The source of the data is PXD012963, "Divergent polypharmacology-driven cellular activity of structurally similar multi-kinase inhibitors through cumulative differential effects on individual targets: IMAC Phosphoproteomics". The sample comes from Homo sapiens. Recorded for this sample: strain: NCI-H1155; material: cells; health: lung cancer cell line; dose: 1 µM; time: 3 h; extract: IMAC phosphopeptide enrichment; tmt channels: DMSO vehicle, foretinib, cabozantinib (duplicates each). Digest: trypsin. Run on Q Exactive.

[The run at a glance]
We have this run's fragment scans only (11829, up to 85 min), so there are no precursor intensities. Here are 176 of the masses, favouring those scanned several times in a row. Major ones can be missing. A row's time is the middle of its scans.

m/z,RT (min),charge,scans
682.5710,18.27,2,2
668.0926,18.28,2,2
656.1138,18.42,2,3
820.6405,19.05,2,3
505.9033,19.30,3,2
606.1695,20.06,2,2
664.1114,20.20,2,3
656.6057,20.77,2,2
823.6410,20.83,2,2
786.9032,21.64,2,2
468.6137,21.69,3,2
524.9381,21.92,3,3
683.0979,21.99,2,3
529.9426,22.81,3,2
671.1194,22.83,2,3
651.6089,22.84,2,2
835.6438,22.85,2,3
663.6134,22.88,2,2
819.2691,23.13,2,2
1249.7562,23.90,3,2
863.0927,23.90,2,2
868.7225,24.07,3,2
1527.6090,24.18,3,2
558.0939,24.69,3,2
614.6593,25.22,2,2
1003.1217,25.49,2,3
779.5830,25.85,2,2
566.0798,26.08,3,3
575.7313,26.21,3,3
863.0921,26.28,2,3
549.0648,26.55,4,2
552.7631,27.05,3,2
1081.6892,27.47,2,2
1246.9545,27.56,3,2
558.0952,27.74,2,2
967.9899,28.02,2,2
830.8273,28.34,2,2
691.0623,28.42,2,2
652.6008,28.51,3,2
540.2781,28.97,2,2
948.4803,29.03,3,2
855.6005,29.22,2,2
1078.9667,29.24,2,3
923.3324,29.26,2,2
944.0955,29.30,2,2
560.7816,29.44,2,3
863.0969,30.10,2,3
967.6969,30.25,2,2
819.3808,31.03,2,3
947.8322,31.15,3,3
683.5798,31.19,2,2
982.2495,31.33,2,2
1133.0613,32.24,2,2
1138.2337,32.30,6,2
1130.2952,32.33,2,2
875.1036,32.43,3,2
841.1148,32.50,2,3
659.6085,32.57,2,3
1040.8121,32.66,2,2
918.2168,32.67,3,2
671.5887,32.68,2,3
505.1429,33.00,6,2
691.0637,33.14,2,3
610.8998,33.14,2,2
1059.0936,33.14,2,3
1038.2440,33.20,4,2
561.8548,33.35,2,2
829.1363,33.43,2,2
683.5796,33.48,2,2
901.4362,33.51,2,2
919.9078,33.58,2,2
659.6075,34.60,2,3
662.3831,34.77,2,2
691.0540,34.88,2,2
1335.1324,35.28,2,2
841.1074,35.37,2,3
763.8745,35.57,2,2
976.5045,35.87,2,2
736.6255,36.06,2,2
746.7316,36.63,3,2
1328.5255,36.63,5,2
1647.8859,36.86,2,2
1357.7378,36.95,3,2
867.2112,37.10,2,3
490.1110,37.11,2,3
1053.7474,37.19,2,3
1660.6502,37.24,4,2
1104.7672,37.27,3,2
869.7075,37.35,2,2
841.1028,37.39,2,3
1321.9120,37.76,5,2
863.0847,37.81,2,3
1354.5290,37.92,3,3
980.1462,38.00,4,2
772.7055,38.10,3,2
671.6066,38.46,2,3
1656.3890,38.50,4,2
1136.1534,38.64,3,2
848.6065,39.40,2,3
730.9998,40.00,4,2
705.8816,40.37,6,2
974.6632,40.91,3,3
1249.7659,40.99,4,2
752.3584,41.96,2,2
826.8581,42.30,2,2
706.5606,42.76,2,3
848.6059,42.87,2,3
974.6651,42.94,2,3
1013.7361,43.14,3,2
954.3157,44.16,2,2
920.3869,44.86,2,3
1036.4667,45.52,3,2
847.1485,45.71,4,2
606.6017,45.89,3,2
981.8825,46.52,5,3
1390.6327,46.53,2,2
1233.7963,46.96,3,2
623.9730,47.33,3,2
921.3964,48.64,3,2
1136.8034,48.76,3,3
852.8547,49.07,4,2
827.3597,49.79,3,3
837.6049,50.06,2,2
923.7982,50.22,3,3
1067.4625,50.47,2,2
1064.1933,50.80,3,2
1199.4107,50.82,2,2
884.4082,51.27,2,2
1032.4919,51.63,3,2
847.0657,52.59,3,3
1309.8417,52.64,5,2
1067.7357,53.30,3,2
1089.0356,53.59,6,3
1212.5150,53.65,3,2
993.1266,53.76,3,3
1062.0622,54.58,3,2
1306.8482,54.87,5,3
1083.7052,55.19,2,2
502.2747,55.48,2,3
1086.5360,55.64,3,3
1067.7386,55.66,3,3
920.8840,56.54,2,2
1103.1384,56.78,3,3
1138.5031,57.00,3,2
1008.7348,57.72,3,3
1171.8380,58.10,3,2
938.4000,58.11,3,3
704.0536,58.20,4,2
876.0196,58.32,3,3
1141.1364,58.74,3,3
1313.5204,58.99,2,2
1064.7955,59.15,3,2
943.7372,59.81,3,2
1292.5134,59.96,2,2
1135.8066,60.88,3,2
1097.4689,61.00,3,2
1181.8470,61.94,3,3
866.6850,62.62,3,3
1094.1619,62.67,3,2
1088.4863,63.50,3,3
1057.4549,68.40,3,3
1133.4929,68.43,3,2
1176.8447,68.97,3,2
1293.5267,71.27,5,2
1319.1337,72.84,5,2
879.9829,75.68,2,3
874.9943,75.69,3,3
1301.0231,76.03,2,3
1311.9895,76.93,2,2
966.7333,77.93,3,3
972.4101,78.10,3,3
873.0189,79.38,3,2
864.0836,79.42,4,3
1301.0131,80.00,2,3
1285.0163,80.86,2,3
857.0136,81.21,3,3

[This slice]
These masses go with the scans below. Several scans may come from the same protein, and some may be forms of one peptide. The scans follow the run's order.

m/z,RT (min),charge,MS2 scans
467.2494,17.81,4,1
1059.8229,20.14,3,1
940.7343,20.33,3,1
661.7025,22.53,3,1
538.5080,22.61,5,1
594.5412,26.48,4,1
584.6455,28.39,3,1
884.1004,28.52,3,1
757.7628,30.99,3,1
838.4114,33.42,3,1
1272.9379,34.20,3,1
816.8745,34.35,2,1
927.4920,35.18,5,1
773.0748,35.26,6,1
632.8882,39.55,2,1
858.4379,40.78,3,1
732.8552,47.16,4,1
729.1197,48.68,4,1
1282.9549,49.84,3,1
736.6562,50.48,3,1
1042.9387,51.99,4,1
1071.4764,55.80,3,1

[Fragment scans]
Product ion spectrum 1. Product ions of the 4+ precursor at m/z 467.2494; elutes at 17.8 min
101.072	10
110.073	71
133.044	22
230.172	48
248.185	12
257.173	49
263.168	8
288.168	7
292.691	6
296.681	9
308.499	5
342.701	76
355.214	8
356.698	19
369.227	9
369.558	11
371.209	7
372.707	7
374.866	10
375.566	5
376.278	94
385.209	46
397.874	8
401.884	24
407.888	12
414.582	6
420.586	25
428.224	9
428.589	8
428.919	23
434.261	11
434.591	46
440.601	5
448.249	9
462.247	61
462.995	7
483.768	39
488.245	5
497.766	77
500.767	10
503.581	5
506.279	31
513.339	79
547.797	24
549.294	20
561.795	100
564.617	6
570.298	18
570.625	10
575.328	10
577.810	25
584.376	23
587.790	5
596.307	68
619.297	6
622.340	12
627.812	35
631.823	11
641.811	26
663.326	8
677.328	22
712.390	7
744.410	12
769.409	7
Assigned peaks: {"y_1 +K(tmt)": 376.278, "y_2 +H": 513.339, "y_2++": 257.173, "y_3 +A": 584.376, "y_3++": 292.691, "y_5+++ +MF": 288.168, "b_5": 744.410, "imm. H": 110.073, "whole tag": 230.172}
Peptide call: (tmt)-TLNADLM(ox)MFAHK(tmt) [0.45] or (tmt)-TLNADLMM(ox)FAHK(tmt) [0.40]
The fragments leave the site open.

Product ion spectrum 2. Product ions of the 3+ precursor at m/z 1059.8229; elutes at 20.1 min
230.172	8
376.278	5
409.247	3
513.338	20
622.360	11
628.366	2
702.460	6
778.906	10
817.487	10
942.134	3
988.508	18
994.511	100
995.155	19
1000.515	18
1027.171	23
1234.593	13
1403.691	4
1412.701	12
Assigned peaks: {"y_1 +K(tmt)": 376.278, "y_2 +H": 513.338, "y_3 +D": 628.366, "y_6++ +EK(tmt)E": 622.360, "b_2 +(tmt)-K(tmt)D": 702.460, "b_3 +D": 817.487, "b_3++": 409.247, "y_9-H3PO4++": 778.906, "precursor-H3PO4+++": 1027.171, "whole tag": 230.172}
Peptide call: (tmt)-K(tmt)DDS(ph)HSAEDS(ph)EDEK(tmt)EDHK(tmt) [0.45] or (tmt)-K(tmt)DDSHS(ph)AEDS(ph)EDEK(tmt)EDHK(tmt) [0.30] or (tmt)-K(tmt)DDS(ph)HS(ph)AEDSEDEK(tmt)EDHK(tmt) [0.10]
The fragments leave the site open.

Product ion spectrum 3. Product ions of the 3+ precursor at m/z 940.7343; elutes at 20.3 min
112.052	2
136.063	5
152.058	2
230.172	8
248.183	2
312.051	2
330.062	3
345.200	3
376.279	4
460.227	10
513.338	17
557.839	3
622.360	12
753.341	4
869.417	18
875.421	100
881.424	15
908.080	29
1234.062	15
Assigned peaks: {"y_1 +K(tmt)": 376.279, "y_2 +H": 513.338, "y_5++ +K(tmt)ED": 557.839, "y_6++ +E": 622.360, "b_1 +(tmt)-D": 345.200, "b_2 +D": 460.227, "b_5-H3PO4": 753.341, "precursor-H3PO4+++": 908.080, "whole tag": 230.172}
Peptide call: (tmt)-DDSHS(ph)AEDS(ph)EDEK(tmt)EDHK(tmt) [0.45] or (tmt)-DDS(ph)HSAEDS(ph)EDEK(tmt)EDHK(tmt) [0.40]
The fragments leave the site open.

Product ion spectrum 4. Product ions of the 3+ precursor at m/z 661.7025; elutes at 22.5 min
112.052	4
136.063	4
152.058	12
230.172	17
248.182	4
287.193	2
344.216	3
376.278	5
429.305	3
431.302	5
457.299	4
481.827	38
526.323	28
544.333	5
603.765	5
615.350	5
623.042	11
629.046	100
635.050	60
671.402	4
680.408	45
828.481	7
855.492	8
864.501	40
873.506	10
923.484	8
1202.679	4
Assigned peaks: {"y_1 +K(tmt)": 376.278, "y_4++ +GAK(tmt)": 431.302, "y_5++ +T": 481.827, "y_9++": 680.408, "b_1 +(tmt)-G": 287.193, "b_2 +G": 344.216, "b_3 +L": 457.299, "y_9-H2O++": 671.402, "b_4-H3PO4": 526.323, "b_8-H3PO4": 923.484, "a_3": 429.305, "precursor-H3PO4+++": 629.046, "whole tag": 230.172}
Peptide call: (tmt)-GGLS(ph)PANDTGAK(tmt)K(tmt) [0.99]

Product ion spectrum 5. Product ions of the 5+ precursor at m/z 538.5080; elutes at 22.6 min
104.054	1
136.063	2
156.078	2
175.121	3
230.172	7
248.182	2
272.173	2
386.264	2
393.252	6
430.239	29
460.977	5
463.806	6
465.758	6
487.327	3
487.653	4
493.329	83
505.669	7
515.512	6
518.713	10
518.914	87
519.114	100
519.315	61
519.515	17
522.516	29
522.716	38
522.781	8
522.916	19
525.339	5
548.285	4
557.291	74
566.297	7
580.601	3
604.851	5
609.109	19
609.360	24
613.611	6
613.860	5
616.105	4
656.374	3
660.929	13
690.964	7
Assigned peaks: {"y_1 +R": 175.121, "y_2 +P": 272.173, "y_6++": 463.806, "y_8++ +PK(tmt)": 690.964, "y_8+++": 460.977, "y_9+++ +P": 493.329, "b_6++": 430.239, "b_7++ +A": 465.758, "b_8++ +N": 522.781, "b_3-NH3": 525.339, "b_4-NH3": 656.374, "b_9-H3PO4++": 557.291, "precursor-H3PO4^5": 518.914, "imm. M": 104.054, "whole tag": 230.172, "precursor-H3PO4^5 iso1": 519.114, "precursor-H3PO4^5 iso2": 519.315, "precursor-H3PO4^5 iso3": 519.515}
Peptide call: (tmt)-RVGMADANS(ph)PPK(tmt)PLSK(tmt)PR [0.98]

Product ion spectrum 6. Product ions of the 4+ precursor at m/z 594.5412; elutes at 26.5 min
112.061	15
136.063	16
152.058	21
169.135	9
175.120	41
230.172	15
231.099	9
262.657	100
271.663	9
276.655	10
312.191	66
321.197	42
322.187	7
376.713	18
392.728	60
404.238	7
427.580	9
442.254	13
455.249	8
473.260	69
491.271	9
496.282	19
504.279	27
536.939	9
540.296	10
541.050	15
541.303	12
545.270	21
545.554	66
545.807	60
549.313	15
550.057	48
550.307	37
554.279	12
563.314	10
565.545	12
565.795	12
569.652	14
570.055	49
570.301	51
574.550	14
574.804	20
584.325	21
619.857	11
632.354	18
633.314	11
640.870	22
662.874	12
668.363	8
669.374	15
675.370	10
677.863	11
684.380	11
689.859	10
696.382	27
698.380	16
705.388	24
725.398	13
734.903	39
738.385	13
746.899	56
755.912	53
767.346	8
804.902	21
Assigned peaks: {"y_1 +R": 175.120, "y_6++": 392.728, "y_8++ +RS(ph)": 554.279, "y_10++ +AS": 633.314, "y_11++ +L": 689.859, "y_13++ +TE": 804.902, "y_13+++": 536.939, "b_2 +(tmt)-SS": 404.238, "y_8-H2O++": 545.270, "y_10-H3PO4++": 584.325, "y_11-H3PO4++": 640.870, "y_12-H3PO4++": 705.388, "y_13-H3PO4++": 755.912, "b_3-H3PO4": 473.260, "precursor-H3PO4++++": 570.055, "whole tag": 230.172, "precursor-H3PO4++++ iso1": 570.301}
Peptide call: (tmt)-SSS(ph)PVTELASRS(ph)PIRQDR [0.90] or (tmt)-SSS(ph)PVTELAS(ph)RSPIRQDR [0.05]
The fragments leave the site open.

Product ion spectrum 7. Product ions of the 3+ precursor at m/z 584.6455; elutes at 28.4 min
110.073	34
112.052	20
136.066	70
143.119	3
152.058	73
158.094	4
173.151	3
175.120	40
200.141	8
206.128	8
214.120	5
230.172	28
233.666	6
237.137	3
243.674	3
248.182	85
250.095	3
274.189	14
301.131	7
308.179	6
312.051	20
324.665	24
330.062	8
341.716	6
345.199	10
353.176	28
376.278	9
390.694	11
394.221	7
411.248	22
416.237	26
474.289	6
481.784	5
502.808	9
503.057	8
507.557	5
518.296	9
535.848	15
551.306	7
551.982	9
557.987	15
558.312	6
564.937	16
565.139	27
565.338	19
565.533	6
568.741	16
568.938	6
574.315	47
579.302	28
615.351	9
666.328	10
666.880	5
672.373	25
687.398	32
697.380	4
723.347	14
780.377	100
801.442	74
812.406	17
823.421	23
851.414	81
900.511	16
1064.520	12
Assigned peaks: {"y_1 +R": 175.120, "y_2 +V": 274.189, "y_3 +H": 411.248, "y_3++": 206.128, "y_4 +Y": 574.315, "y_5 +L": 687.398, "y_6 +N": 801.442, "y_7 +V": 900.511, "b_1 +(tmt)-D": 345.199, "b_2 +A": 416.237, "b_3 +Y": 579.302, "b_4 +S": 666.328, "b_6 +GG": 780.377, "b_7 +A": 851.414, "b_9 +VN": 1064.520, "y_1-NH3": 158.094, "y_3-NH3": 394.221, "a_3": 551.306, "a_7": 823.421, "int(VN)": 214.120, "int(HV)": 237.137, "int(YH)": 301.131, "imm. H": 110.073, "whole tag": 230.172}
Peptide call: (tmt)-DAYSGGAVNLYHVR selected as M+1 [0.90]

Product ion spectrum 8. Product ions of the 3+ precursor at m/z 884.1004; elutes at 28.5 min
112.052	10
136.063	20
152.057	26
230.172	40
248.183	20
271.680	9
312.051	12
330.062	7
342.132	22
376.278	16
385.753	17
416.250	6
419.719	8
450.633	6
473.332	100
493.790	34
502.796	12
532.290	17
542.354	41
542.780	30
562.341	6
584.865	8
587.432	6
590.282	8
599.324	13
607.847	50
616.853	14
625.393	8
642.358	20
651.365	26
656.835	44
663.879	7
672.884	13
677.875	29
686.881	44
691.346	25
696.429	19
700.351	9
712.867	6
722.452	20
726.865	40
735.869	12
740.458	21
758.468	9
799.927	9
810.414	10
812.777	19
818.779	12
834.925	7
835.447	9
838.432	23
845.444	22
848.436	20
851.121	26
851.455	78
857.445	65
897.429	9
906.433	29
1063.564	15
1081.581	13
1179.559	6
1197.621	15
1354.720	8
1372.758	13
Assigned peaks: {"y_1 +K(tmt)": 376.278, "y_2 +P": 473.332, "y_5 +PTS(ph)": 838.432, "y_5++": 419.719, "y_8 +PED": 1179.559, "y_8++": 590.282, "b_1 +(tmt)-K(tmt)": 587.432, "b_5++": 542.780, "b_6++ +L": 599.324, "b_7++ +D": 656.835, "b_8++ +S": 700.351, "b_9++ +A": 735.869, "b_12++ +PED": 906.433, "y_3-H3PO4": 542.354, "y_3-H3PO4++": 271.680, "y_5-H3PO4": 740.458, "y_8-H3PO4": 1081.581, "b_3-NH3": 851.455, "b_3-H3PO4++": 385.753, "b_5-H3PO4++": 493.790, "b_7-H3PO4++": 607.847, "b_8-H3PO4++": 651.365, "b_8-H2O++": 691.346, "b_9-H3PO4": 1372.758, "b_9-H3PO4++": 686.881, "b_9-H2O++": 726.865, "b_11-H3PO4++": 799.927, "b_12-H3PO4++": 857.445, "b_12-H2O++": 897.429, "int(PED)": 342.132, "whole tag": 230.172}
Peptide call: (tmt)-K(tmt)NS(ph)TDLDSAPEDPTS(ph)PK(tmt) selected as M+1 [0.95]

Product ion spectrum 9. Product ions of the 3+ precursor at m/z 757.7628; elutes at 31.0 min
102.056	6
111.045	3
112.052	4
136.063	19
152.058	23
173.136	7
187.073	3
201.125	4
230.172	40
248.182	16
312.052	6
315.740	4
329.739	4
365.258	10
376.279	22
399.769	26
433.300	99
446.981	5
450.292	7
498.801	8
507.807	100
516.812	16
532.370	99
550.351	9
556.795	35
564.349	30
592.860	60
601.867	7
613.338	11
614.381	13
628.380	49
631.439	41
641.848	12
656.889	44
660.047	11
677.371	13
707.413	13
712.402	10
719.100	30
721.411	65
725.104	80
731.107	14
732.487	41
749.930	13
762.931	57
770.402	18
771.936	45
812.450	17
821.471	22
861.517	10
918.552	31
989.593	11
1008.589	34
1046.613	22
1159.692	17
Assigned peaks: {"y_1 +K(tmt)": 376.279, "y_2 +G": 433.300, "y_3 +V": 532.370, "y_4 +V": 631.439, "y_5 +T": 732.487, "y_7 +GE": 918.552, "y_8 +A": 989.593, "y_9 +G": 1046.613, "y_10 +L": 1159.692, "b_2++ +(tmt)-K(tmt)A": 329.739, "b_3++ +A": 365.258, "b_6++ +S(ph)TD": 556.795, "b_7++ +L": 613.338, "b_8++ +G": 641.848, "b_9++ +A": 677.371, "b_11++ +GE": 770.402, "b_4-H3PO4++": 399.769, "b_5-H3PO4++": 450.292, "b_6-H3PO4++": 507.807, "b_7-H3PO4++": 564.349, "b_8-H3PO4++": 592.860, "b_9-H3PO4++": 628.380, "b_10-H3PO4++": 656.889, "b_11-H3PO4++": 721.411, "b_12-H3PO4++": 771.936, "b_13-H3PO4++": 821.471, "precursor-H3PO4+++": 725.104, "int(GE)": 187.073, "int(TV)": 201.125, "imm. E": 102.056, "whole tag": 230.172}
Peptide call: (tmt)-K(tmt)AAS(ph)TDLGAGETVVGK(tmt) [0.95]

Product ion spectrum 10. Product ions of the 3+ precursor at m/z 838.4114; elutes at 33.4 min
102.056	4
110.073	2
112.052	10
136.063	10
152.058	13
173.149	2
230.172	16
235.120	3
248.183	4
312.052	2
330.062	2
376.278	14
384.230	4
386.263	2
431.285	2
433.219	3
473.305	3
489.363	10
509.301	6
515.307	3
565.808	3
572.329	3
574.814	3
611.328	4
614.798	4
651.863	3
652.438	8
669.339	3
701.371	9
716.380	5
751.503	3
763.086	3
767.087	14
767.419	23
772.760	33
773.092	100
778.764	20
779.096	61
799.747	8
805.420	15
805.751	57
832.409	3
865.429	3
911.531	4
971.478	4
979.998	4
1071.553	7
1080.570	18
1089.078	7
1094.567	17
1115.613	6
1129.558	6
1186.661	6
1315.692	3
Assigned peaks: {"y_1 +K(tmt)": 376.278, "y_2 +L": 489.363, "y_3 +Y": 652.438, "y_4 +V": 751.503, "y_5 +C(cam)": 911.531, "y_7 +GF": 1115.613, "y_8 +A": 1186.661, "y_9 +E": 1315.692, "b_2 +(tmt)-SR": 473.305, "y_14-H3PO4++": 971.478, "b_5-H3PO4": 865.429, "b_5-H3PO4++": 433.219, "b_8-H3PO4++": 614.798, "precursor-H3PO4+++": 805.420, "precursor-NH3+++": 832.409, "imm. E": 102.056, "imm. H": 110.073, "whole tag": 230.172, "precursor-H3PO4+++ iso1": 805.751}
Peptide call: (tmt)-SRS(ph)RS(ph)PHEAGFC(cam)VYLK(tmt) selected as M+1 [0.75] or (tmt)-S(ph)RSRS(ph)PHEAGFC(cam)VYLK(tmt) selected as M+1 [0.10]
The fragments leave the site open.

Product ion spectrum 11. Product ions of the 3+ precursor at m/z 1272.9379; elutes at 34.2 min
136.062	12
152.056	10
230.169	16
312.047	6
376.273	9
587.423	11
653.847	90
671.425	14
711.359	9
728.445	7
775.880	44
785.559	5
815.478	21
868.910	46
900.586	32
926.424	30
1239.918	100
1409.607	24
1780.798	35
Assigned peaks: {"y_1 +K(tmt)": 376.273, "y_4 +PPT": 671.425, "y_5 +G": 728.445, "y_6 +S": 815.478, "y_10++": 653.847, "y_11++ +D": 711.359, "y_12++ +E": 775.880, "y_14++ +AD": 868.910, "y_15++ +D": 926.424, "b_1 +(tmt)-K(tmt)": 587.423, "b_3 +VV": 785.559, "b_4 +D": 900.586, "y_23-H3PO4++": 1409.607, "whole tag": 230.169}
Peptide call: (tmt)-K(tmt)VVDYS(ph)QFQESDDADEDYGRDSGPPTK(tmt) selected as M+1 [0.55] or (tmt)-K(tmt)VVDYSQFQES(ph)DDADEDYGRDSGPPTK(tmt) selected as M+1 [0.35]
The fragments leave the site open.

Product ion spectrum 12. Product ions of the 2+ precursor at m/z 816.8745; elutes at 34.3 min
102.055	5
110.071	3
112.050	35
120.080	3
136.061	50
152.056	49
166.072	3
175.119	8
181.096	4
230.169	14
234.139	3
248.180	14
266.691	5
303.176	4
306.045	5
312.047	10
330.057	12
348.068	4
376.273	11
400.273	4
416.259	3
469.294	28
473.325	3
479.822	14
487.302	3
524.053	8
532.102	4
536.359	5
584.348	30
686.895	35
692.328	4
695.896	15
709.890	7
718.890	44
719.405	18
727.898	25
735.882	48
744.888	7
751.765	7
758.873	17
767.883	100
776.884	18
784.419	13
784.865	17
Assigned peaks: {"y_1 +R": 175.119, "y_2 +Q": 303.176, "y_3 +L": 416.259, "y_5 +PA": 584.348, "b_2 +(tmt)-GL": 400.273, "b_3-H3PO4": 469.294, "b_6-H3PO4": 784.419, "precursor-H3PO4++": 767.883, "whole tag": 230.169}
Peptide call: (tmt)-GLS(ph)PAM(ox)S(ph)PALQR [0.99]

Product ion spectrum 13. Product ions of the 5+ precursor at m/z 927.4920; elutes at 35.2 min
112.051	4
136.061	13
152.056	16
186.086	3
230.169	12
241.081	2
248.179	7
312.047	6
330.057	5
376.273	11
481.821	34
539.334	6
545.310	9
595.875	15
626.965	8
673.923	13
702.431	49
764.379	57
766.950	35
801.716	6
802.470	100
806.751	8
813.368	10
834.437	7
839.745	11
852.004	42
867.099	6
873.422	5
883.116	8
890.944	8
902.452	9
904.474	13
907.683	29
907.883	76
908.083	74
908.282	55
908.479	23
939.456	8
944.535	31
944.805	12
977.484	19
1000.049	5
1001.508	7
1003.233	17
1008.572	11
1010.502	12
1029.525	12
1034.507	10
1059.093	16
Assigned peaks: {"y_1 +K(tmt)": 376.273, "y_5++": 481.821, "y_6++ +D": 539.334, "y_7++ +L": 595.875, "y_9++ +GV": 673.923, "y_10++ +G": 702.431, "y_11++ +E": 766.950, "y_12++ +A": 802.470, "y_13++ +V": 852.004, "y_15++ +GQ": 944.535, "y_16++ +Q": 1008.572, "y_17++ +T": 1059.093, "y_26+++": 1003.233, "b_3 +(tmt)-SLD": 545.310, "b_14++": 813.368, "b_16+++ +PR": 626.965, "b_22+++": 801.716, "b_28+++": 1010.502, "b_14-H3PO4++": 764.379, "precursor-H3PO4^5": 907.683, "int(QG)": 186.086, "whole tag": 230.169, "precursor-H3PO4^5 iso1": 907.883, "precursor-H3PO4^5 iso2": 908.083, "precursor-H3PO4^5 iso3": 908.282}
Peptide call: (tmt)-SLDGAAAVDSADRS(ph)PRPTSAPAITQGQVAEGGVLDASAK(tmt)K(tmt) selected as M+1 [0.70] or (tmt)-SLDGAAAVDS(ph)ADRSPRPTSAPAITQGQVAEGGVLDASAK(tmt)K(tmt) selected as M+1 [0.15]
The fragments leave the site open.

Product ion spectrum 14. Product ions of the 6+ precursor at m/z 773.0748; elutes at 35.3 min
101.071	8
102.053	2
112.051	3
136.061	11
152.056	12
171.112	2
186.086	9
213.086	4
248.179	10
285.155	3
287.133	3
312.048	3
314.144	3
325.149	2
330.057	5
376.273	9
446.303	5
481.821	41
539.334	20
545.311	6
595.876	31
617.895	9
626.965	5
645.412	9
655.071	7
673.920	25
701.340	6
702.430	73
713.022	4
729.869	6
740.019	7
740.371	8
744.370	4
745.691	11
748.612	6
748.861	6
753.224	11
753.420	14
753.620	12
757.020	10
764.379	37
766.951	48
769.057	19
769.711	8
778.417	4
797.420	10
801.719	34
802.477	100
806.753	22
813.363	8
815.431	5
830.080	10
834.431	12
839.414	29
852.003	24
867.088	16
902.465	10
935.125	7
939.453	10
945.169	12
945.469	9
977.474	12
Assigned peaks: {"y_1 +K(tmt)": 376.273, "y_4++ +SAK(tmt)": 446.303, "y_5++ +A": 481.821, "y_6++ +D": 539.334, "y_7++ +L": 595.876, "y_8++ +V": 645.412, "y_9++ +G": 673.920, "y_10++ +G": 702.430, "y_11++ +E": 766.951, "y_12++ +A": 802.477, "y_13++ +V": 852.003, "b_3 +(tmt)-SLD": 545.311, "b_13++": 729.869, "b_14++ +S(ph)": 813.363, "b_16+++ +PR": 626.965, "b_20+++": 745.691, "b_22+++ +PA": 801.719, "b_23+++ +I": 839.414, "b_27+++": 977.474, "b_14-H3PO4++": 764.379, "int(AV)": 171.112, "int(QG)": 186.086, "int(GQV)": 285.155, "int(TQG)": 287.133, "int(QGQ)": 314.144, "imm. Q": 101.071, "imm. E": 102.053}
Peptide call: (tmt)-SLDGAAAVDSADRS(ph)PRPTSAPAITQGQVAEGGVLDASAK(tmt)K(tmt) selected as M+1 [0.55] or (tmt)-SLDGAAAVDSADRSPRPTS(ph)APAITQGQVAEGGVLDASAK(tmt)K(tmt) selected as M+1 [0.10] or (tmt)-SLDGAAAVDSADRS(ph)PRPTSAPAITQGQ(deam)VAEGGVLDASAK(tmt)K(tmt) [0.10] or (tmt)-SLDGAAAVDSADRS(ph)PRPTSAPAITQ(deam)GQVAEGGVLDASAK(tmt)K(tmt) [0.05]

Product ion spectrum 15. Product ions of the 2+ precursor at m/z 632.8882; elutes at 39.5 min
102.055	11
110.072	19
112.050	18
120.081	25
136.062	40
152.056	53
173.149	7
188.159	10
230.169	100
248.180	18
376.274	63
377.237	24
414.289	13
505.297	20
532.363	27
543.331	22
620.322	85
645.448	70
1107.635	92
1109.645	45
Assigned peaks: {"y_1 +K(tmt)": 376.274, "y_3 +GV": 532.363, "y_4 +L": 645.448, "b_1 +(tmt)-F": 377.237, "b_2 +Q": 505.297, "b_3 +D": 620.322, "imm. F": 120.081, "whole tag": 230.169}
Peptide call: (tmt)-FQDLGVK(tmt) [0.98]

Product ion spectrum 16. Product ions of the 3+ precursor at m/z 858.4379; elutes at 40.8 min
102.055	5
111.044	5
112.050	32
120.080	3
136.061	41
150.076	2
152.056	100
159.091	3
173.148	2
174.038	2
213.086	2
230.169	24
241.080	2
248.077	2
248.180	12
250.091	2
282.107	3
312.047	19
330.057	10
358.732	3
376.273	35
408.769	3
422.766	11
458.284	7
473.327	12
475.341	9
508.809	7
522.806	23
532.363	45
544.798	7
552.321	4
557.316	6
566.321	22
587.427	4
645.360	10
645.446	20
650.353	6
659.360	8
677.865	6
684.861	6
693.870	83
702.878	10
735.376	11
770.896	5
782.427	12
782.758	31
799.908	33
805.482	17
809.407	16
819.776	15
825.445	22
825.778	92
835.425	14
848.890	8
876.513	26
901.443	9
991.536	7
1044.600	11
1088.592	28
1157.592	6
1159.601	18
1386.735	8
Assigned peaks: {"y_1 +K(tmt)": 376.273, "y_2 +V": 475.341, "y_3 +G": 532.363, "y_4 +L": 645.446, "y_5 +C(cam)": 805.482, "y_6 +A": 876.513, "y_7 +D": 991.536, "y_8 +P": 1088.592, "y_8++": 544.798, "b_1 +(tmt)-K(tmt)": 587.427, "b_3++ +QE": 422.766, "b_4++ +A": 458.284, "b_5 +E": 1044.600, "b_5++": 522.806, "b_6++ +S": 566.321, "b_7++ +W": 659.360, "b_10++ +S(ph)PD": 848.890, "b_6-H2O++": 557.316, "b_7-H2O++": 650.353, "b_8-H3PO4": 1386.735, "b_8-H3PO4++": 693.870, "b_10-H3PO4++": 799.908, "b_11-H3PO4++": 835.425, "precursor-H3PO4+++": 825.445, "int(PD)": 213.086, "imm. E": 102.055, "imm. W": 159.091, "whole tag": 230.169, "precursor-H3PO4+++ iso1": 825.778}
Peptide call: (tmt)-K(tmt)QEAESWS(ph)PDAC(cam)LGVK(tmt) selected as M+1 [0.85] or (tmt)-K(tmt)QEAES(ph)WSPDAC(cam)LGVK(tmt) selected as M+1 [0.10]
The fragments leave the site open.

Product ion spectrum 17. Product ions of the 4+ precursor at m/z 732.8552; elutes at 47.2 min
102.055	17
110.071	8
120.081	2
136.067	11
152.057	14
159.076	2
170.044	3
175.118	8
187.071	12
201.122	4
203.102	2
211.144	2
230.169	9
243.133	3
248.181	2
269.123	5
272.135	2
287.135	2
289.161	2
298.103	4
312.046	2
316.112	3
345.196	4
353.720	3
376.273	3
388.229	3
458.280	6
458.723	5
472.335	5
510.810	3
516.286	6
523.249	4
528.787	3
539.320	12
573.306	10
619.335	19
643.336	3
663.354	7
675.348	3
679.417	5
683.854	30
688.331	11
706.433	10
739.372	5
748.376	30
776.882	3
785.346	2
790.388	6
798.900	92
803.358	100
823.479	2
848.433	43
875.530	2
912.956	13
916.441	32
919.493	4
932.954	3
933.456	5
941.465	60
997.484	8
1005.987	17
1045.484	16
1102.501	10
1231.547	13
Assigned peaks: {"y_1 +R": 175.118, "y_2 +N": 289.161, "y_3 +V": 388.229, "y_5 +GA": 516.286, "y_6 +F": 663.354, "y_7++ +K(tmt)": 510.810, "y_8++ +G": 539.320, "y_9++ +C(cam)": 619.335, "y_10++ +E": 683.854, "y_11++ +E": 748.376, "y_12++ +T": 798.900, "y_13++ +V": 848.433, "y_14++ +E": 912.956, "y_15++ +G": 941.465, "y_16++ +E": 1005.987, "b_1 +(tmt)-D": 345.196, "b_2 +I": 458.280, "b_3 +D": 573.306, "b_4 +D": 688.331, "b_5 +D": 803.358, "b_6 +L": 916.441, "b_7 +E": 1045.484, "b_8 +G": 1102.501, "b_9 +E": 1231.547, "y_2-NH3": 272.135, "y_10-NH3++": 675.348, "y_11-H2O++": 739.372, "y_12-NH3++": 790.388, "y_15-NH3++": 932.954, "b_5-H2O": 785.346, "int(EG-CO)": 159.076, "int(EG)": 187.071, "int(VT)": 201.122, "int(LE)": 243.133, "int(EGE-H2O)": 298.103, "int(EGE)": 316.112, "imm. E": 102.055, "imm. F": 120.081, "whole tag": 230.169, "y_15-NH3++ iso1": 933.456}
Peptide call: (tmt)-DIDDDLEGEVTEEC(cam)GK(tmt)FGAVNR selected as M+2 [0.99]

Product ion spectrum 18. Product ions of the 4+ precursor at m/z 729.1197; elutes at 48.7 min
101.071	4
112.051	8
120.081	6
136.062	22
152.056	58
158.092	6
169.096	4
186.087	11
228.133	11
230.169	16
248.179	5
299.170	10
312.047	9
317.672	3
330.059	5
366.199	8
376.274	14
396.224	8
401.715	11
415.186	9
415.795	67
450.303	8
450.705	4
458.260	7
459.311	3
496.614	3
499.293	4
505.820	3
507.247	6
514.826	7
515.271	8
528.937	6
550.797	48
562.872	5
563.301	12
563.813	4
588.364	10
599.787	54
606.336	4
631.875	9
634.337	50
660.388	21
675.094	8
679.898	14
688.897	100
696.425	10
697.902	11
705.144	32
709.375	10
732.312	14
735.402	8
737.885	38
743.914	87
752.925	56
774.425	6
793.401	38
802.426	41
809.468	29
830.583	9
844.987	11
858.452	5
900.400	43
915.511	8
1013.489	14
Assigned peaks: {"y_1 +K(tmt)": 376.274, "y_3 +PK(tmt)": 830.583, "y_3++": 415.795, "y_4++ +S(ph)": 499.293, "y_5++ +E": 563.813, "y_8++ +GSF": 709.375, "y_9++ +G": 737.885, "y_11++ +IQ": 858.452, "y_13+++ +NA": 634.337, "b_4": 732.312, "b_6 +PA": 900.400, "b_7 +I": 1013.489, "y_4-H3PO4++": 450.303, "y_5-H3PO4++": 514.826, "y_6-H3PO4++": 588.364, "y_7-H3PO4++": 631.875, "y_8-H3PO4++": 660.388, "y_9-H3PO4++": 688.897, "y_10-H3PO4++": 752.925, "y_10-NH3++": 793.401, "y_11-H3PO4++": 809.468, "y_12-H3PO4++": 844.987, "b_3-H3PO4": 563.301, "b_6-H3PO4": 802.426, "b_7-H3PO4": 915.511, "int(NA-CO)": 158.092, "int(AP)": 169.096, "int(NA)": 186.087, "int(IN)": 228.133, "int(AIN)": 299.170, "int(PAIN)": 396.224, "imm. Q": 101.071, "imm. F": 120.081, "whole tag": 230.169}
Peptide call: (tmt)-TYS(ph)APAINAIQGGSFES(ph)PK(tmt)K(tmt) [0.80] or (tmt)-T(ph)YSAPAINAIQGGSFES(ph)PK(tmt)K(tmt) [0.20]
The fragments leave the site open.

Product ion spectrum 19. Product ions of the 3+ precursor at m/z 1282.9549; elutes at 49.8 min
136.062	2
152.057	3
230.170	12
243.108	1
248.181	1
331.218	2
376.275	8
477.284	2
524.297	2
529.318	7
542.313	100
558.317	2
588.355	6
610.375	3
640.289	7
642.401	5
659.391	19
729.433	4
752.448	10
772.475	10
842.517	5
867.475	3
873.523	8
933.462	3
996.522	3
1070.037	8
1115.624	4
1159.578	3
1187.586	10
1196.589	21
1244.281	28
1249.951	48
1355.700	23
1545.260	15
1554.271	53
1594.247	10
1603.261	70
Assigned peaks: {"y_1 +K(tmt)": 376.275, "y_3 +SF": 610.375, "y_5 +AA": 752.448, "y_6 +D": 867.475, "y_7 +E": 996.522, "y_8 +Y": 1159.578, "y_10 +PV": 1355.700, "b_1 +(tmt)-T": 331.218, "b_3 +QT(ph)": 640.289, "b_6 +PPV": 933.462, "b_17++": 1070.037, "b_3-H3PO4": 542.313, "b_20-H3PO4++": 1196.589, "whole tag": 230.170}
Peptide call: (tmt)-TQT(ph)PPVSPAPQPTEERLPSS(ph)PVYEDAASFK(tmt) selected as M+2 [0.75] or (tmt)-TQT(ph)PPVS(ph)PAPQPTEERLPSSPVYEDAASFK(tmt) selected as M+2 [0.05] or (tmt)-TQT(ph)PPVSPAPQPTEERLPS(ph)SPVYEDAASFK(tmt) selected as M+2 [0.05]
The fragments leave the site open.

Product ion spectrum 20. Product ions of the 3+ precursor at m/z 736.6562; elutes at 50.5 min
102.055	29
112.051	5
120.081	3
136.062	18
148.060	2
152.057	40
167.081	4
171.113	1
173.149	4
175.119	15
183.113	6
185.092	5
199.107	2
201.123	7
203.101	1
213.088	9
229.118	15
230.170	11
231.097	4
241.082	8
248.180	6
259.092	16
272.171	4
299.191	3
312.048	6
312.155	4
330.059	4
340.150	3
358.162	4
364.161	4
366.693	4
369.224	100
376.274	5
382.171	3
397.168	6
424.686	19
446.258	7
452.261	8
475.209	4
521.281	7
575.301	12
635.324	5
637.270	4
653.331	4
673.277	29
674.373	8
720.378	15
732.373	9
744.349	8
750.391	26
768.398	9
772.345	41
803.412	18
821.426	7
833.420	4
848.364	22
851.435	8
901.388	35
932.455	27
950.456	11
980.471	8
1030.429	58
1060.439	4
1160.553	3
Assigned peaks: {"y_1 +R": 175.119, "y_2 +P": 272.171, "y_3 +P": 369.224, "y_5 +ST(ph)": 637.270, "y_7 +PN": 848.364, "y_7++": 424.686, "y_8++ +T": 475.209, "b_1 +(tmt)-S(ph)": 397.168, "b_3 +FE": 673.277, "b_4 +V": 772.345, "b_5 +E": 901.388, "b_6 +E": 1030.429, "y_4-H3PO4": 452.261, "y_6-H3PO4": 653.331, "y_7-H3PO4": 750.391, "y_8-H3PO4": 851.435, "y_9-H3PO4": 980.471, "y_9-H2O": 1060.439, "b_2-H3PO4": 446.258, "b_3-H3PO4": 575.301, "b_4-H3PO4": 674.373, "b_5-H3PO4": 803.412, "b_6-H3PO4": 932.455, "a_4": 744.349, "int(TP-CO)": 171.113, "int(TP)": 199.107, "int(EV-CO)": 201.123, "int(ET-CO)": 203.101, "int(ET-H2O)": 213.088, "int(EV)": 229.118, "int(ET)": 231.097, "int(EE-H2O)": 241.082, "int(EE)": 259.092, "int(EVE-H2O)": 340.150, "int(EVE)": 358.162, "imm. E": 102.055, "imm. F": 120.081, "whole tag": 230.170}
Peptide call: (tmt)-S(ph)FEVEEVETPNST(ph)PPR selected as M+1 [0.95]

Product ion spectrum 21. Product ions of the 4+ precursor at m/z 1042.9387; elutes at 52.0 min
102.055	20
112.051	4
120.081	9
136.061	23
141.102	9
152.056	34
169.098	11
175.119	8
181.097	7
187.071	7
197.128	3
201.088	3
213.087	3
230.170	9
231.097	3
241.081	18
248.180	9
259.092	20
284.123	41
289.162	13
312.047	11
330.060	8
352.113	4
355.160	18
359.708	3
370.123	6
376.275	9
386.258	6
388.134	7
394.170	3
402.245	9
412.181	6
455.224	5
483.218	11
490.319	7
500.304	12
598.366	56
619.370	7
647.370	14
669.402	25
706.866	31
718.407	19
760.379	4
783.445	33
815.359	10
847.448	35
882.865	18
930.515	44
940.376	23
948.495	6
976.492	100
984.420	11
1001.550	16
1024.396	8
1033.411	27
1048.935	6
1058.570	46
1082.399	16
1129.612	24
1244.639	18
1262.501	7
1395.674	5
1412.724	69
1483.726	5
Assigned peaks: {"y_1 +R": 175.119, "y_2 +N": 289.162, "y_3 +I": 402.245, "y_5 +PV": 598.366, "y_6 +A": 669.402, "y_7 +N": 783.445, "y_8 +F": 930.515, "y_9 +A": 1001.550, "y_10 +G": 1058.570, "y_11 +A": 1129.612, "y_12 +D": 1244.639, "y_14 +PA": 1412.724, "y_14++": 706.866, "b_2 +(tmt)-GV": 386.258, "b_3 +N": 500.304, "b_4 +F": 647.370, "b_5 +A": 718.407, "b_6 +E": 847.448, "b_7 +E": 976.492, "a_7": 948.495, "int(AP-CO)": 141.102, "int(AP)": 169.098, "int(GE)": 187.071, "int(PV)": 197.128, "int(AE)": 201.088, "int(EE-CO)": 231.097, "int(EE-H2O)": 241.081, "int(EE)": 259.092, "int(PAD)": 284.123, "int(APAD)": 355.160, "int(EEE-H2O)": 370.123, "int(EEE)": 388.134, "int(PADAG)": 412.181, "int(PADAGA)": 483.218, "imm. E": 102.055, "imm. F": 120.081, "whole tag": 230.170}
Peptide call: (tmt)-GVNFAEEPM(ox)QS(ph)DS(ph)EDGEEEEAAPADAGAFNAPVINR [0.99]

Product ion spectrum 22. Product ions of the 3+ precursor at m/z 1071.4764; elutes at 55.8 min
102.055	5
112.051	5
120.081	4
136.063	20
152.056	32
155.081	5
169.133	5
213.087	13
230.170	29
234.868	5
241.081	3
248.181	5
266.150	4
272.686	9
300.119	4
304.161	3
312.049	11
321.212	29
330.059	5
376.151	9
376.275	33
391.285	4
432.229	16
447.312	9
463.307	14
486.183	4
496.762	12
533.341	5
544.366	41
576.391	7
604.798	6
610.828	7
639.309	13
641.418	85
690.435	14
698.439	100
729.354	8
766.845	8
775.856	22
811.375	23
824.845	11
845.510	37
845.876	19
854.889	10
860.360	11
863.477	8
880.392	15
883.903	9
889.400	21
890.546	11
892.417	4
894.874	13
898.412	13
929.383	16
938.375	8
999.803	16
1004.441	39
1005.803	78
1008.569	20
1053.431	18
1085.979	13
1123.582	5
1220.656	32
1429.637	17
Assigned peaks: {"y_1 +K(tmt)": 376.275, "y_2 +A": 447.312, "y_3 +P": 544.366, "y_3++": 272.686, "y_4 +P": 641.418, "y_4++": 321.212, "y_5 +G": 698.439, "y_6 +F": 845.510, "y_7 +Y": 1008.569, "y_9 +PD": 1220.656, "y_9++": 610.828, "b_2 +(tmt)-FR": 533.341, "b_5-H3PO4": 863.477, "b_6-H3PO4++": 496.762, "b_8-H3PO4++": 604.798, "b_12-H3PO4++": 824.845, "b_13-H3PO4++": 860.360, "b_17-H3PO4++": 1053.431, "int(GP)": 155.081, "int(PD)": 213.087, "int(PPA)": 266.150, "int(SPD)": 300.119, "int(PDY)": 376.151, "imm. E": 102.055, "imm. F": 120.081, "whole tag": 230.170}
Peptide call: (tmt)-FRFNS(ph)ESESGS(ph)EASSPDYFGPPAK(tmt) selected as M+1 [0.45] or (tmt)-FRFNS(ph)ESES(ph)GSEASSPDYFGPPAK(tmt) selected as M+1 [0.40]
The fragments leave the site open.

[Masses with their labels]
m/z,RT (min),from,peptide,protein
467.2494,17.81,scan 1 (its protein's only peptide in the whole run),(tmt)-TLNADLM(ox)MFAHK(tmt) (site uncertain),LAMA2 (rests on one peptide)
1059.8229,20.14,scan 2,(tmt)-K(tmt)DDS(ph)HSAEDS(ph)EDEK(tmt)EDHK(tmt) (site uncertain),NUCKS1
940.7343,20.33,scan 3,(tmt)-DDSHS(ph)AEDS(ph)EDEK(tmt)EDHK(tmt) (site uncertain),NUCKS1
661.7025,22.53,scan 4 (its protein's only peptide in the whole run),(tmt)-GGLS(ph)PANDTGAK(tmt)K(tmt),NMT1 (rests on one peptide)
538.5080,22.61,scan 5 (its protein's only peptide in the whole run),(tmt)-RVGMADANS(ph)PPK(tmt)PLSK(tmt)PR,DNMT1 (rests on one peptide)
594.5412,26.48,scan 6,(tmt)-SSS(ph)PVTELASRS(ph)PIRQDR (site uncertain),SRRM2
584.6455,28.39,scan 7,(tmt)-DAYSGGAVNLYHVR selected as M+1,-
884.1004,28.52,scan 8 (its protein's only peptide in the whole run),(tmt)-K(tmt)NS(ph)TDLDSAPEDPTS(ph)PK(tmt) selected as M+1,CIC (rests on one peptide)
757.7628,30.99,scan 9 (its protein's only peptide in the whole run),(tmt)-K(tmt)AAS(ph)TDLGAGETVVGK(tmt),R3HDM1 (rests on one peptide)
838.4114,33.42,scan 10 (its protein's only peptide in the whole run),(tmt)-SRS(ph)RS(ph)PHEAGFC(cam)VYLK(tmt) selected as M+1 (site uncertain),RBM12 (rests on one peptide)
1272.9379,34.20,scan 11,(tmt)-K(tmt)VVDYS(ph)QFQESDDADEDYGRDSGPPTK(tmt) selected as M+1 (site uncertain),NUCKS1
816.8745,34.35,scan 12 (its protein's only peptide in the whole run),(tmt)-GLS(ph)PAM(ox)S(ph)PALQR,ESS2 (rests on one peptide)
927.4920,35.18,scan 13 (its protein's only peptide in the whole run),(tmt)-SLDGAAAVDSADRS(ph)PRPTSAPAITQGQVAEGGVLDASAK(tmt)K(tmt) selected as M+1 (uncertain),"EPB41, if the peptide is right (rests on one peptide)"
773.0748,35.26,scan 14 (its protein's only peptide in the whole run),(tmt)-SLDGAAAVDSADRS(ph)PRPTSAPAITQGQVAEGGVLDASAK(tmt)K(tmt) selected as M+1 (uncertain),"EPB41, if the peptide is right (rests on one peptide)"
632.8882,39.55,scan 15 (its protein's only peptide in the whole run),(tmt)-FQDLGVK(tmt),SEPTIN9 (rests on one peptide)
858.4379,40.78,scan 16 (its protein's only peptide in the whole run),(tmt)-K(tmt)QEAESWS(ph)PDAC(cam)LGVK(tmt) selected as M+1 (site uncertain),RABGEF1 (rests on one peptide)
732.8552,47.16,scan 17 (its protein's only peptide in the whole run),(tmt)-DIDDDLEGEVTEEC(cam)GK(tmt)FGAVNR selected as M+2,PUF60 (rests on one peptide)
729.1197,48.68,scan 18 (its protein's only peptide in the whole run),(tmt)-TYS(ph)APAINAIQGGSFES(ph)PK(tmt)K(tmt) (site uncertain),OSBPL3 (rests on one peptide)
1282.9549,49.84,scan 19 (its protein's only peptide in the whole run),(tmt)-TQT(ph)PPVSPAPQPTEERLPSS(ph)PVYEDAASFK(tmt) selected as M+2 (site uncertain),CTTN (rests on one peptide)
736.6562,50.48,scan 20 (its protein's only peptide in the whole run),(tmt)-S(ph)FEVEEVETPNST(ph)PPR selected as M+1,SEPTIN9 (rests on one peptide)
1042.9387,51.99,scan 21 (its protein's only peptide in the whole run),(tmt)-GVNFAEEPM(ox)QS(ph)DS(ph)EDGEEEEAAPADAGAFNAPVINR,PRKAR2B (rests on one peptide)
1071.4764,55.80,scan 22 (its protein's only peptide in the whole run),(tmt)-FRFNS(ph)ESESGS(ph)EASSPDYFGPPAK(tmt) selected as M+1 (site uncertain),HIRIP3 (rests on one peptide)

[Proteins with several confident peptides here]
- Scans 2, 3 and 11: 3 peptides of Nuclear ubiquitous casein and cyclin-dependent kinase substrate 1 (NUCKS1, Q9H1E3). These scans cover residues 9-35 and 70-87 of its 243 residues.
- Scans 15 and 20: 2 peptides of Septin-9 (SEPTIN9, Q9UHD8). These scans cover residues 30-45 and 63-69 of its 586 residues.